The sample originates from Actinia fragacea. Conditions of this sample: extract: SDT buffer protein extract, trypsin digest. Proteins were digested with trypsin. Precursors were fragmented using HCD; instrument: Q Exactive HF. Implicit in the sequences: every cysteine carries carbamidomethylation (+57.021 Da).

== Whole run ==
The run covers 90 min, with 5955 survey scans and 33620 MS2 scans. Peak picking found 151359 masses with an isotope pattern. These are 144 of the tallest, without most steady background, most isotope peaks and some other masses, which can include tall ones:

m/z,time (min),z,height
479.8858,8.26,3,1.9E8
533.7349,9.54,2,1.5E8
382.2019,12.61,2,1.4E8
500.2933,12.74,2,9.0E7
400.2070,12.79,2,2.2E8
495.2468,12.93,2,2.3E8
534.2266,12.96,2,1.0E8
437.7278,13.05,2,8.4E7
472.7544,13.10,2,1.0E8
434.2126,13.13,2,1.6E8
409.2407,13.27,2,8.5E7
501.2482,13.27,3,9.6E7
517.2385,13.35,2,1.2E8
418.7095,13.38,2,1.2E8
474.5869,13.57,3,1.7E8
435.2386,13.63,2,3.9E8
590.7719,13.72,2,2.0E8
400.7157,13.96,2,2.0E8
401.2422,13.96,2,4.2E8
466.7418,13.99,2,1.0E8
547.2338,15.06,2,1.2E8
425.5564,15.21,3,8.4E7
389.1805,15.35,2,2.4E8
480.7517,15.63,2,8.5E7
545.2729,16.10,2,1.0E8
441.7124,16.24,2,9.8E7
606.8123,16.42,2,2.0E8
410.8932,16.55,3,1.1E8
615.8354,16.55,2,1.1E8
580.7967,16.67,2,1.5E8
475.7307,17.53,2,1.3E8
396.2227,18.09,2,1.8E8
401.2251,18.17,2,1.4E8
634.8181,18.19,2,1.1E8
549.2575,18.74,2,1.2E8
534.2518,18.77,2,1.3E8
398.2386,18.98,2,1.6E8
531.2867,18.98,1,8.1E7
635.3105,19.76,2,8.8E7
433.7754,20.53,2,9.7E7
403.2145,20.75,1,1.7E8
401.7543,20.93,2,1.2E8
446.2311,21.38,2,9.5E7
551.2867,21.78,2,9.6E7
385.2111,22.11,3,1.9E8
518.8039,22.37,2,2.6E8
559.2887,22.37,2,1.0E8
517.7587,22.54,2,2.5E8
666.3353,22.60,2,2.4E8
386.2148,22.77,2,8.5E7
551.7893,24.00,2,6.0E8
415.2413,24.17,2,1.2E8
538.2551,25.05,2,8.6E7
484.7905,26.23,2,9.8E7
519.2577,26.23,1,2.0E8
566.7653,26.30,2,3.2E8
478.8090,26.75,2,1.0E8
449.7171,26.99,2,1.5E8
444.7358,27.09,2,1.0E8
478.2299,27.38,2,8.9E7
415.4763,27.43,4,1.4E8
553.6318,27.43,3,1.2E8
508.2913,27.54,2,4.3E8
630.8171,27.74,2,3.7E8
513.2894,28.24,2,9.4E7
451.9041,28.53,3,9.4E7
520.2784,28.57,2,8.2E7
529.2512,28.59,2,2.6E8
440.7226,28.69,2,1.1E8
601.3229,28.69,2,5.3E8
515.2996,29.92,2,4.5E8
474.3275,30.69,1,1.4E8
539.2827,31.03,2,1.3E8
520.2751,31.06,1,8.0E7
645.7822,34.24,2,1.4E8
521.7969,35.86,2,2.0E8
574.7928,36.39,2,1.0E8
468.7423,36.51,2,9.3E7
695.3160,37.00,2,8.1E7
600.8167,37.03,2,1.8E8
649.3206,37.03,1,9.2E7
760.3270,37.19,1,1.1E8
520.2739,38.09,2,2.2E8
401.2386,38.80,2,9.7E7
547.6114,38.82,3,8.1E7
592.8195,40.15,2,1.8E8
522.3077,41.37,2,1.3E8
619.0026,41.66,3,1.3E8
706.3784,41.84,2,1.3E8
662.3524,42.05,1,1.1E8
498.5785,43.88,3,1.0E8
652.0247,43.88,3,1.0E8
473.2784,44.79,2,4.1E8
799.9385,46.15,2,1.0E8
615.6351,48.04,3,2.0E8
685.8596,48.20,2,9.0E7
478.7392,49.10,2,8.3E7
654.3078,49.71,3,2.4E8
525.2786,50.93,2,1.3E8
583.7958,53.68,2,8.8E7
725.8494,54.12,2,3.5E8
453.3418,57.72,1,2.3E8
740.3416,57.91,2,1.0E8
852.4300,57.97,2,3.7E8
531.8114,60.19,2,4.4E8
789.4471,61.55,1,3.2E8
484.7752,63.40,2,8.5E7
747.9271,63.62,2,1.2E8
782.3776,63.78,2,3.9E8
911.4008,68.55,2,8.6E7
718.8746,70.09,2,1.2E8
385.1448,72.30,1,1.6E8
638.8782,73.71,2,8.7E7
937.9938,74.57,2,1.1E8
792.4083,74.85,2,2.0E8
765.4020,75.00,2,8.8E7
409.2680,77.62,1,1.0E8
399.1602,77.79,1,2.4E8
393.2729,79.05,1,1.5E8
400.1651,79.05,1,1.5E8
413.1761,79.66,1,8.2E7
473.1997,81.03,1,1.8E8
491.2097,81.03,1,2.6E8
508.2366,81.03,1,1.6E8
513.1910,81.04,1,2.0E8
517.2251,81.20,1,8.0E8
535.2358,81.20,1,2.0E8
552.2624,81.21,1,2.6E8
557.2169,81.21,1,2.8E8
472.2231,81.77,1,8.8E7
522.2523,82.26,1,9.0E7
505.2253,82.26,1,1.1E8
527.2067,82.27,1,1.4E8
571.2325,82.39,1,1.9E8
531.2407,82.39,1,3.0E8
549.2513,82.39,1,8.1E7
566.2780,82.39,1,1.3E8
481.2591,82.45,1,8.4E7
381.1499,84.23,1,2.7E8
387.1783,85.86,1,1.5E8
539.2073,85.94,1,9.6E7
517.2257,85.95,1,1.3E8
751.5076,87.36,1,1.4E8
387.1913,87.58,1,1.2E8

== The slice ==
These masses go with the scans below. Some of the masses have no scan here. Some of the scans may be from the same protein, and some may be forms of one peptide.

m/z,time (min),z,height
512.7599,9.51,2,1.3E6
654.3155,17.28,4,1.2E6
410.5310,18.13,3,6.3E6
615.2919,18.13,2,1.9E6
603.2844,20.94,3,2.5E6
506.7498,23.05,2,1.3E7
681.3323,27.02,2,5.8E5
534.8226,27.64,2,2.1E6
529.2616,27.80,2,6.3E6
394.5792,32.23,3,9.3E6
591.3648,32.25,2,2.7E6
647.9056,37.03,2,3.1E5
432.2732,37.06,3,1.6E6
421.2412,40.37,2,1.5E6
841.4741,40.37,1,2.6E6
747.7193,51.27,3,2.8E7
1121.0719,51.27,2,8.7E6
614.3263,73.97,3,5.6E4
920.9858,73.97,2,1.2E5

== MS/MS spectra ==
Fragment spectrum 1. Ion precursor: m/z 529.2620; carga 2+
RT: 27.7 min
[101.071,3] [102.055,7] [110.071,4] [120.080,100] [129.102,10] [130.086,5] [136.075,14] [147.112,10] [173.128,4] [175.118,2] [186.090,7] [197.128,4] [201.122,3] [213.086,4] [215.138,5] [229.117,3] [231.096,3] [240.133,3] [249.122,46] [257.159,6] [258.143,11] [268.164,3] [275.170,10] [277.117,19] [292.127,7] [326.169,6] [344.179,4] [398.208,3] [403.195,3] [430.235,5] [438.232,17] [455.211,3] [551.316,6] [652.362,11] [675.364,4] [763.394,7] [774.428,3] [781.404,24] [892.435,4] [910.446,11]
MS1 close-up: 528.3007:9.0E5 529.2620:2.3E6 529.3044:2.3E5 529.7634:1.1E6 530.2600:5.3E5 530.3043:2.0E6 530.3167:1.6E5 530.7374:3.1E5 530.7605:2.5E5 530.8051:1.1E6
Proposed sequence: FEETLYQK - confident, 99%
From: Fructose-bisphosphate aldolase (LOC116288771, A0A6P8H7K2, Actinia tenebrosa)
Assignments: 101.071 -> imm. Q, 102.055 -> imm. E, 120.080 -> imm. F, 129.102 -> y1-H2O, 130.086 -> y1-NH3, 136.075 -> imm. Y, 147.112 -> y1, 197.128 -> TL-H2O internal, 213.086 -> ET-H2O internal, 215.138 -> TL internal, 231.096 -> ET internal, 249.122 -> a2, 257.159 -> y2-H2O, 258.143 -> y2-NH3, 275.170 -> y2, 277.117 -> b2, 292.127 -> YQ internal, 326.169 -> ETL-H2O internal, 344.179 -> ETL internal, 438.232 -> y3, 551.316 -> y4, 652.362 -> y5, 763.394 -> y6-H2O, 781.404 -> y6, 892.435 -> y7-H2O, 910.446 -> y7

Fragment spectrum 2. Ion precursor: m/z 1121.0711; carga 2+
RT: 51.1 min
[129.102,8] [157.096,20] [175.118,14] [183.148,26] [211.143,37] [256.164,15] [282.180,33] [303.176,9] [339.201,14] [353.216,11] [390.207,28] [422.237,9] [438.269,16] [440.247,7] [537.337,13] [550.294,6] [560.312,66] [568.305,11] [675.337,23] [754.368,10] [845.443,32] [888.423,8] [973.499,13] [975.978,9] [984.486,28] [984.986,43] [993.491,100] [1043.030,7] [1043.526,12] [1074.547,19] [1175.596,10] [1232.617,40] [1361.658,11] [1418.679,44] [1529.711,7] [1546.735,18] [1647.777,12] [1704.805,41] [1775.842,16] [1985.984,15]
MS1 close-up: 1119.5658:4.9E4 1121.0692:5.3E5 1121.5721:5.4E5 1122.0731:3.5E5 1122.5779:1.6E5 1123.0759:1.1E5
Proposed sequence: GVVPLAGTQGEGTTQGLDGLSQR - confident, 99%
From: Fructose-bisphosphate aldolase (LOC116288771, A0A6P8H7K2, Actinia tenebrosa)
Assignments: 129.102 -> a2, 157.096 -> b2, 175.118 -> y1, 183.148 -> PL-CO internal, 211.143 -> PL internal, 256.164 -> b3, 282.180 -> PLA internal, 303.176 -> y2, 339.201 -> PLAG internal, 353.216 -> b4, 390.207 -> y3, 440.247 -> PLAGT internal, 537.337 -> b6, 560.312 -> y5, 568.305 -> PLAGTQ internal, 675.337 -> y6, 845.443 -> y8, 888.423 -> y18^2, 973.499 -> y9, 984.486 -> y20-H2O^2, 984.986 -> y20-NH3^2, 993.491 -> y20^2, 1043.030 -> y21^2, 1043.526 -> y21^2 M+1, 1074.547 -> y10, 1175.596 -> y11, 1232.617 -> y12, 1361.658 -> y13, 1418.679 -> y14, 1529.711 -> y15-NH3, 1546.735 -> y15, 1647.777 -> y16, 1704.805 -> y17, 1775.842 -> y18, 1985.984 -> y20

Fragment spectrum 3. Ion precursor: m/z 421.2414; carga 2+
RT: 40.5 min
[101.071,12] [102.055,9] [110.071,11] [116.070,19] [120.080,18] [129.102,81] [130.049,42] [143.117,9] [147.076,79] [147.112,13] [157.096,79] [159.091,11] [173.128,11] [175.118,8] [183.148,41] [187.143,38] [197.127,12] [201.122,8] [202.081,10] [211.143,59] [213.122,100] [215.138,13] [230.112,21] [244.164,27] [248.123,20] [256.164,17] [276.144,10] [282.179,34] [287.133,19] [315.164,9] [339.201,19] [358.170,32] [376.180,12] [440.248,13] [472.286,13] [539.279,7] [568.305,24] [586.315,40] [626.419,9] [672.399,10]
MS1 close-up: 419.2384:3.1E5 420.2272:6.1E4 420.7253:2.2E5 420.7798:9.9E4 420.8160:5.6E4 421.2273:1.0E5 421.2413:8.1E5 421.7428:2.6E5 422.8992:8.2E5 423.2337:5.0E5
Against scan 2, this peptide measures about 1399.66 Da lighter. Shared peaks include scan 2's b2 and b3. Shifted by that mass: scan 2's y15 to 147.076 (y1 here), y16 to 248.123 (y2 here), y18 to 376.180 (y4 here), y20 to 586.315 (y6 here).
Proposed sequence: GVVPLAGTQ - confident, 99%
From: Fructose-bisphosphate aldolase (LOC116288771, A0A6P8H7K2, Actinia tenebrosa)
Assignments: 101.071 -> imm. Q, 129.102 -> a2, 130.049 -> y1-NH3, 147.076 -> y1, 157.096 -> b2, 183.148 -> PL-CO internal, 197.127 -> VP internal, 211.143 -> PL internal, 230.112 -> y2-H2O, 248.123 -> y2, 256.164 -> b3, 282.179 -> PLA internal, 287.133 -> y3-H2O, 339.201 -> PLAG internal, 358.170 -> y4-H2O, 376.180 -> y4, 440.248 -> PLAGT internal, 568.305 -> y6-H2O, 586.315 -> y6

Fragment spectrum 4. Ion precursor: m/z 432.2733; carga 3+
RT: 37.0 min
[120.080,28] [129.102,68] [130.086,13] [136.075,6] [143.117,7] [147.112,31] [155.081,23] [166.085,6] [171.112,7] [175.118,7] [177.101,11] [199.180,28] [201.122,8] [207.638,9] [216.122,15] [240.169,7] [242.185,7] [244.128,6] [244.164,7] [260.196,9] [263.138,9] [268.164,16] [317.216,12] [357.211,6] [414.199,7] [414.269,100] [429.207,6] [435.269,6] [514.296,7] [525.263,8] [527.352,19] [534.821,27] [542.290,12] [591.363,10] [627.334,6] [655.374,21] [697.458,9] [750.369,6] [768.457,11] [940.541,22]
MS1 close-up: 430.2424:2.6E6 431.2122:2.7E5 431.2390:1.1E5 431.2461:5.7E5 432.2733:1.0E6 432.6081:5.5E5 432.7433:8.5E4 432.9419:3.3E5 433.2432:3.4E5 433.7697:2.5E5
Proposed sequence: IIKDQGIIPGIK - confident, 99%
From: Fructose-bisphosphate aldolase (LOC116288771, A0A6P8H7K2, Actinia tenebrosa)
Assignments: 129.102 -> y1-H2O, 130.086 -> y1-NH3, 143.117 -> GI-CO internal, 147.112 -> y1, 155.081 -> PG internal, 171.112 -> GI internal, 199.180 -> a2, 207.638 -> y4^2, 242.185 -> y2-H2O, 244.128 -> KD internal, 260.196 -> y2, 268.164 -> IPG internal, 317.216 -> y3, 357.211 -> IKD internal, 414.199 -> DQGI internal, 414.269 -> y4, 429.207 -> KDQG internal, 527.352 -> y5, 534.821 -> y10^2, 591.363 -> y11^2, 655.374 -> b6, 697.458 -> y7, 768.457 -> b7, 940.541 -> y9

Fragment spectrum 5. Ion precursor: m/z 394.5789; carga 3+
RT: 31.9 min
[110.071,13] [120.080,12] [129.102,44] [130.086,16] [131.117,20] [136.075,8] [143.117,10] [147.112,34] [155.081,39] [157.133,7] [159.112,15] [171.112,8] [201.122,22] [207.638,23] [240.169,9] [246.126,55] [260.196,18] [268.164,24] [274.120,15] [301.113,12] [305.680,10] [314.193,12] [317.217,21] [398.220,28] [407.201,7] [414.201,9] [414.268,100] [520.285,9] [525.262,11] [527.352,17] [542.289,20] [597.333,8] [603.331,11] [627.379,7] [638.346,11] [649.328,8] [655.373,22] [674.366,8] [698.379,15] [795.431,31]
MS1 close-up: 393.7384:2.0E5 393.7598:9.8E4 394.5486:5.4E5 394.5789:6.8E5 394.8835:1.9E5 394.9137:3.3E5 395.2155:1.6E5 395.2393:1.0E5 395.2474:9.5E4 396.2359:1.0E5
Against scan 4, the neutral mass is about 113.08 Da lighter. The peaks in common include scan 4's y1, y2, y3, y4, y4^2 and y5. Shifted by that mass: that scan's b6 to 542.289 (b5 here), b7 to 655.373 (b6 here).
Proposed sequence: IKDQGIIPGIK - confident, 99%
From: Fructose-bisphosphate aldolase (LOC116288771, A0A6P8H7K2, Actinia tenebrosa)
Assignments: 129.102 -> y1-H2O, 130.086 -> y1-NH3, 147.112 -> y1, 159.112 -> y3^2, 207.638 -> y4^2, 260.196 -> y2, 268.164 -> IPG internal, 301.113 -> DQG internal, 317.217 -> y3, 414.268 -> y4, 525.262 -> b5-NH3, 527.352 -> y5, 542.289 -> b5, 627.379 -> a6, 638.346 -> b6-NH3, 655.373 -> b6

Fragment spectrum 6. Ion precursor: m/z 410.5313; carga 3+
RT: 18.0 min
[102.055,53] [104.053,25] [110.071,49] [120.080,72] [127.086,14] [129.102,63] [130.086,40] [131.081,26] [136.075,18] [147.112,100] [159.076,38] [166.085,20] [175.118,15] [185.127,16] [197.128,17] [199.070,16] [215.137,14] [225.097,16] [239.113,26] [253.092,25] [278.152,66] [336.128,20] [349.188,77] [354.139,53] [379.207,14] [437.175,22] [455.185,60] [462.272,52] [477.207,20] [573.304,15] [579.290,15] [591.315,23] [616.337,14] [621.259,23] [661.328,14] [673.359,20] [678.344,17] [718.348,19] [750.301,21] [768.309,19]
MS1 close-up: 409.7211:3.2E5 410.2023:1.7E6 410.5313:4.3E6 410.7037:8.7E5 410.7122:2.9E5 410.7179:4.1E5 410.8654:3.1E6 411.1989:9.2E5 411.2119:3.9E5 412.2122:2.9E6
Proposed sequence: TDHTPSELAMK - confident, 99%
From: Fructose-bisphosphate aldolase (LOC116288771, A0A6P8H7K2, Actinia tenebrosa)
Assignments: 102.055 -> imm. E, 104.053 -> imm. M, 110.071 -> imm. H, 129.102 -> y1-H2O, 130.086 -> y1-NH3, 147.112 -> y1, 185.127 -> LA internal, 199.070 -> b2-H2O, 225.097 -> DH-CO internal, 239.113 -> HT internal, 253.092 -> DH internal, 278.152 -> y2, 336.128 -> b3-H2O, 349.188 -> y3, 354.139 -> b3, 437.175 -> b4-H2O, 455.185 -> b4, 462.272 -> y4, 573.304 -> y5-H2O, 591.315 -> y5, 621.259 -> b6-H2O, 678.344 -> y6, 750.301 -> b7-H2O, 768.309 -> b7

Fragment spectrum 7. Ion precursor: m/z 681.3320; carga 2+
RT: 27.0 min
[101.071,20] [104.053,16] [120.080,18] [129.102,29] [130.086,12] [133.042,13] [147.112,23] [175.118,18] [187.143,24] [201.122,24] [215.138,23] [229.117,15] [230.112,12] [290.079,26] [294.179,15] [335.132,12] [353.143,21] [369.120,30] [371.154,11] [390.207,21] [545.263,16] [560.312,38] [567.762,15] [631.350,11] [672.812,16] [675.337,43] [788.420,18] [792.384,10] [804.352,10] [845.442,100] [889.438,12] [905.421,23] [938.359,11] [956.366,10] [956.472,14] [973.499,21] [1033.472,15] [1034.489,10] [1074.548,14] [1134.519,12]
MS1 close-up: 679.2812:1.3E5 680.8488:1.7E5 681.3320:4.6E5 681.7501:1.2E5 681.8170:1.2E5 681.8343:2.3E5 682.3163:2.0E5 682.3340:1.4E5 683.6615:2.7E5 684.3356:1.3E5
Relative to scan 2, this peptide measures about 879.48 Da lighter. Shared peaks include scan 2's y1, y3, y5, y6, y8, y9 and y10.
Proposed sequence: EGTTQGLDGLSQR - confident, 99%
From: Fructose-bisphosphate aldolase (LOC116288771, A0A6P8H7K2, Actinia tenebrosa)
Assignments: 101.071 -> imm. Q, 175.118 -> y1, 371.154 -> b4-H2O, 390.207 -> y3, 560.312 -> y5, 672.812 -> prec-NH3^2, 675.337 -> y6, 788.420 -> y7, 845.442 -> y8, 956.472 -> y9-NH3, 973.499 -> y9, 1074.548 -> y10

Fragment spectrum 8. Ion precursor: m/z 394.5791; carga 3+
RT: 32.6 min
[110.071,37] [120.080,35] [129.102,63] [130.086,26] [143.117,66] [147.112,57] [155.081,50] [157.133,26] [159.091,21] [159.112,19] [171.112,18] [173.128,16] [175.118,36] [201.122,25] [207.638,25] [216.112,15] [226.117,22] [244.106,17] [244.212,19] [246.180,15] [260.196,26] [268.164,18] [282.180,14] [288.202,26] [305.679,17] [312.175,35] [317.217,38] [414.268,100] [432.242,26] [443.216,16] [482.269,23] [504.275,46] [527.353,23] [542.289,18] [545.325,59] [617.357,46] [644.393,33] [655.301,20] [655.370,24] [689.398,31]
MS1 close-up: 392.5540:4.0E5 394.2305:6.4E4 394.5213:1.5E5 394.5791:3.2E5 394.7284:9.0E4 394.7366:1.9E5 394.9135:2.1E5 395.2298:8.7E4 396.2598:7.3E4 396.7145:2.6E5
Same precursor as scan 5. The peaks in common include scan 5's b6, y1, y2, y3, y3^2, y4, y4^2 and y5.
Proposed sequence: IKDQGIIPGIK - confident, 99%
From: Fructose-bisphosphate aldolase (LOC116288771, A0A6P8H7K2, Actinia tenebrosa)
Assignments: 129.102 -> y1-H2O, 130.086 -> y1-NH3, 147.112 -> y1, 159.112 -> y3^2, 207.638 -> y4^2, 260.196 -> y2, 268.164 -> IPG internal, 317.217 -> y3, 414.268 -> y4, 527.353 -> y5, 542.289 -> b5, 655.370 -> b6

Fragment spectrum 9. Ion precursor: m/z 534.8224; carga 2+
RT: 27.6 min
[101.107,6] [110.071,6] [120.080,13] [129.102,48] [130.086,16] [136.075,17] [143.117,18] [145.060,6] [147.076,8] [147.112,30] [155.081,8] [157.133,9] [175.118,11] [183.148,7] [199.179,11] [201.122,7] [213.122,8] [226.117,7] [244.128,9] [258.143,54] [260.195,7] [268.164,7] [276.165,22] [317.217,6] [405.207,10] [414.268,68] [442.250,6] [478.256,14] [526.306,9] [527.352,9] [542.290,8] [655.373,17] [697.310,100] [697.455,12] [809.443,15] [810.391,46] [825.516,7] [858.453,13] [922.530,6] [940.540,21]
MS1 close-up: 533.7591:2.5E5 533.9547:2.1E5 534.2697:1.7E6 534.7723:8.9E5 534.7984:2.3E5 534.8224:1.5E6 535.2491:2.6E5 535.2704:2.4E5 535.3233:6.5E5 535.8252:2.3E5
Compared with scan 5, the neutral mass is about 113.08 Da lighter. Shared peaks include that scan's y1, y2, y3, y4 and y5. Moved by the same mass: that scan's b6 to 542.290 (b5 here).
Proposed sequence: KDQGIIPGIK - confident, 99%
From: Fructose-bisphosphate aldolase (LOC116288771, A0A6P8H7K2, Actinia tenebrosa)
Assignments: 101.107 -> a1, 129.102 -> y1-H2O, 130.086 -> y1-NH3, 147.112 -> y1, 226.117 -> b2-H2O, 244.128 -> b2, 260.195 -> y2, 268.164 -> IPG internal, 317.217 -> y3, 414.268 -> y4, 526.306 -> prec-NH3^2, 527.352 -> y5, 542.290 -> b5, 655.373 -> b6, 697.455 -> y7, 809.443 -> b8, 825.516 -> y8, 922.530 -> b9, 940.540 -> y9

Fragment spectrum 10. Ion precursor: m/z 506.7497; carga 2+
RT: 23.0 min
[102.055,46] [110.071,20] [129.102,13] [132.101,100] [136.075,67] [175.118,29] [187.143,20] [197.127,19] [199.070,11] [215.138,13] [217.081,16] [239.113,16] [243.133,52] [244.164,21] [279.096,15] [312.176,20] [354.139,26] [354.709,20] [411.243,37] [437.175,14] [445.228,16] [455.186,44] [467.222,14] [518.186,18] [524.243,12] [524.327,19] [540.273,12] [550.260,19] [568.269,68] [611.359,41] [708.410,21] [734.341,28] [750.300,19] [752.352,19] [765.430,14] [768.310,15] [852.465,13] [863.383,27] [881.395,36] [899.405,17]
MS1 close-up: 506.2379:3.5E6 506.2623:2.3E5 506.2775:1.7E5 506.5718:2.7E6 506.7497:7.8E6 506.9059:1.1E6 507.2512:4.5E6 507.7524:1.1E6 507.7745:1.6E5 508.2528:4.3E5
Proposed sequence: ITDHTPSEL - confident, 99%
From: Fructose-bisphosphate aldolase (LOC116288771, A0A6P8H7K2, Actinia tenebrosa)
Assignments: 102.055 -> imm. E, 110.071 -> imm. H, 132.101 -> y1, 187.143 -> a2, 197.127 -> b2-H2O, 199.070 -> TD-H2O internal, 215.138 -> b2, 217.081 -> TD internal, 239.113 -> HT internal, 243.133 -> y2-H2O, 354.139 -> TDH internal, 445.228 -> y4, 455.186 -> TDHT internal, 467.222 -> b4, 540.273 -> a5, 550.260 -> b5-H2O, 568.269 -> b5, 734.341 -> b7-H2O, 752.352 -> b7, 863.383 -> b8-H2O, 881.395 -> b8, 899.405 -> y8

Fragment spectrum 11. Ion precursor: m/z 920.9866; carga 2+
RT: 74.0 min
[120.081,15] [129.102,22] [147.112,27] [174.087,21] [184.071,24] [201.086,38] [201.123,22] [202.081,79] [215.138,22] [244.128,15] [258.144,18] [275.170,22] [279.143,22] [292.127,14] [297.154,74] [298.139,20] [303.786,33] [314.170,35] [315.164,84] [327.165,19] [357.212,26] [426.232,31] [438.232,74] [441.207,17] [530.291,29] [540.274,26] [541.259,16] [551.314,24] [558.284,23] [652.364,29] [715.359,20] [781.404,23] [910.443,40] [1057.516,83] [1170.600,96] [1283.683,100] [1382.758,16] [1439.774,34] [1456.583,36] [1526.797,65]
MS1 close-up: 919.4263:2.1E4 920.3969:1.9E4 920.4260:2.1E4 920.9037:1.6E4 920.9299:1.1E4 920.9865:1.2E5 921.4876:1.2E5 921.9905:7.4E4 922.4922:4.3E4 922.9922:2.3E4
Compared with scan 1, this peptide measures about 783.45 Da heavier. Shared peaks include that scan's y1, y2, y3, y4, y5, y6 and y7.
Proposed sequence: NSISGVILFEETLYQK - confident, 99%
From: Fructose-bisphosphate aldolase (LOC116288771, A0A6P8H7K2, Actinia tenebrosa)
Assignments: 120.081 -> imm. F, 129.102 -> y1-H2O, 147.112 -> y1, 174.087 -> a2, 184.071 -> b2-H2O, 201.123 -> SI internal, 202.081 -> b2, 215.138 -> TL internal, 244.128 -> SGV internal, 258.144 -> y2-NH3, 275.170 -> y2, 292.127 -> YQ internal, 297.154 -> b3-H2O, 298.139 -> b3-NH3, 315.164 -> b3, 357.212 -> ISGV internal, 438.232 -> y3, 441.207 -> b5-H2O, 530.291 -> a6, 540.274 -> b6-H2O, 541.259 -> b6-NH3, 551.314 -> y4, 558.284 -> b6, 652.364 -> y5, 781.404 -> y6, 910.443 -> y7, 1057.516 -> y8, 1170.600 -> y9, 1283.683 -> y10, 1382.758 -> y11, 1439.774 -> y12, 1526.797 -> y13

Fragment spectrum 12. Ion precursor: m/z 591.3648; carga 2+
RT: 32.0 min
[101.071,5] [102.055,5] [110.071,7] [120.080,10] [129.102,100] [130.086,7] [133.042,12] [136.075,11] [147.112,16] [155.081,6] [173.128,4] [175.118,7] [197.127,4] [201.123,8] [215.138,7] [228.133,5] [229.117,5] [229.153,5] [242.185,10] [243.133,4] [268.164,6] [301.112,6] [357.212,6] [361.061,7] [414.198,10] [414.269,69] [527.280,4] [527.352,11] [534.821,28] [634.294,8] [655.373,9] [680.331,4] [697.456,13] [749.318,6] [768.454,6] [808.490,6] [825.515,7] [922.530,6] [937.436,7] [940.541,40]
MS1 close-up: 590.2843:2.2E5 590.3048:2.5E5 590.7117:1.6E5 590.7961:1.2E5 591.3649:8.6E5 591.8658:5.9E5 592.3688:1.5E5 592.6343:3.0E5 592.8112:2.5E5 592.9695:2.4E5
The same neutral mass as scan 5, in a different charge state and at about the same time. Recurring here: that scan's b6, y1, y4 and y5.
Proposed sequence: IKDQGIIPGIK - confident, 99%
From: Fructose-bisphosphate aldolase (LOC116288771, A0A6P8H7K2, Actinia tenebrosa)
Assignments: 101.071 -> imm. Q, 129.102 -> y1-H2O, 130.086 -> y1-NH3, 147.112 -> y1, 155.081 -> PG internal, 242.185 -> b2, 268.164 -> IPG internal, 301.112 -> DQG internal, 357.212 -> b3, 414.198 -> DQGI internal, 414.269 -> y4, 527.352 -> y5, 534.821 -> y10^2, 655.373 -> b6, 697.456 -> y7, 768.454 -> b7, 808.490 -> y8-NH3, 825.515 -> y8, 922.530 -> b9, 940.541 -> y9

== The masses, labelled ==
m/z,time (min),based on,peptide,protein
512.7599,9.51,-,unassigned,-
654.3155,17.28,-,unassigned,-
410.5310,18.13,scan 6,TDHTPSELAMK,Fructose-bisphosphate aldolase (A0A6P8H7K2)
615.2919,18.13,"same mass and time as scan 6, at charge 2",TDHTPSELAMK,Fructose-bisphosphate aldolase (A0A6P8H7K2)
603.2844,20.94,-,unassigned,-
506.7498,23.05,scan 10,ITDHTPSEL,Fructose-bisphosphate aldolase (A0A6P8H7K2)
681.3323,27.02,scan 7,EGTTQGLDGLSQR,Fructose-bisphosphate aldolase (A0A6P8H7K2)
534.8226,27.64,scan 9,KDQGIIPGIK,Fructose-bisphosphate aldolase (A0A6P8H7K2)
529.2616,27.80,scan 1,FEETLYQK,Fructose-bisphosphate aldolase (A0A6P8H7K2)
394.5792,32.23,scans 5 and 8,IKDQGIIPGIK,Fructose-bisphosphate aldolase (A0A6P8H7K2)
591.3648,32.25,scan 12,IKDQGIIPGIK,Fructose-bisphosphate aldolase (A0A6P8H7K2)
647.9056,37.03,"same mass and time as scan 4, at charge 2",IIKDQGIIPGIK,Fructose-bisphosphate aldolase (A0A6P8H7K2)
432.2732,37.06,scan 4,IIKDQGIIPGIK,Fructose-bisphosphate aldolase (A0A6P8H7K2)
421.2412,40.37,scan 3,GVVPLAGTQ,Fructose-bisphosphate aldolase (A0A6P8H7K2)
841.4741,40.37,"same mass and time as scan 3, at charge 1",GVVPLAGTQ,Fructose-bisphosphate aldolase (A0A6P8H7K2)
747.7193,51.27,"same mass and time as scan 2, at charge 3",GVVPLAGTQGEGTTQGLDGLSQR,Fructose-bisphosphate aldolase (A0A6P8H7K2)
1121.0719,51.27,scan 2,GVVPLAGTQGEGTTQGLDGLSQR,Fructose-bisphosphate aldolase (A0A6P8H7K2)
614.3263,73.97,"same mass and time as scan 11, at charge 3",NSISGVILFEETLYQK,Fructose-bisphosphate aldolase (A0A6P8H7K2)
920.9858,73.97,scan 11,NSISGVILFEETLYQK,Fructose-bisphosphate aldolase (A0A6P8H7K2)

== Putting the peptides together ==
- Scans 1, 2, 3, 4, 5, 6, 7, 8, 9, 10, 11 and 12: 10 peptides of Fructose-bisphosphate aldolase (LOC116288771, A0A6P8H7K2, Actinia tenebrosa). These scans cover residues 69-84, 94-105, 109-131 and 151-162 of its 359 residues.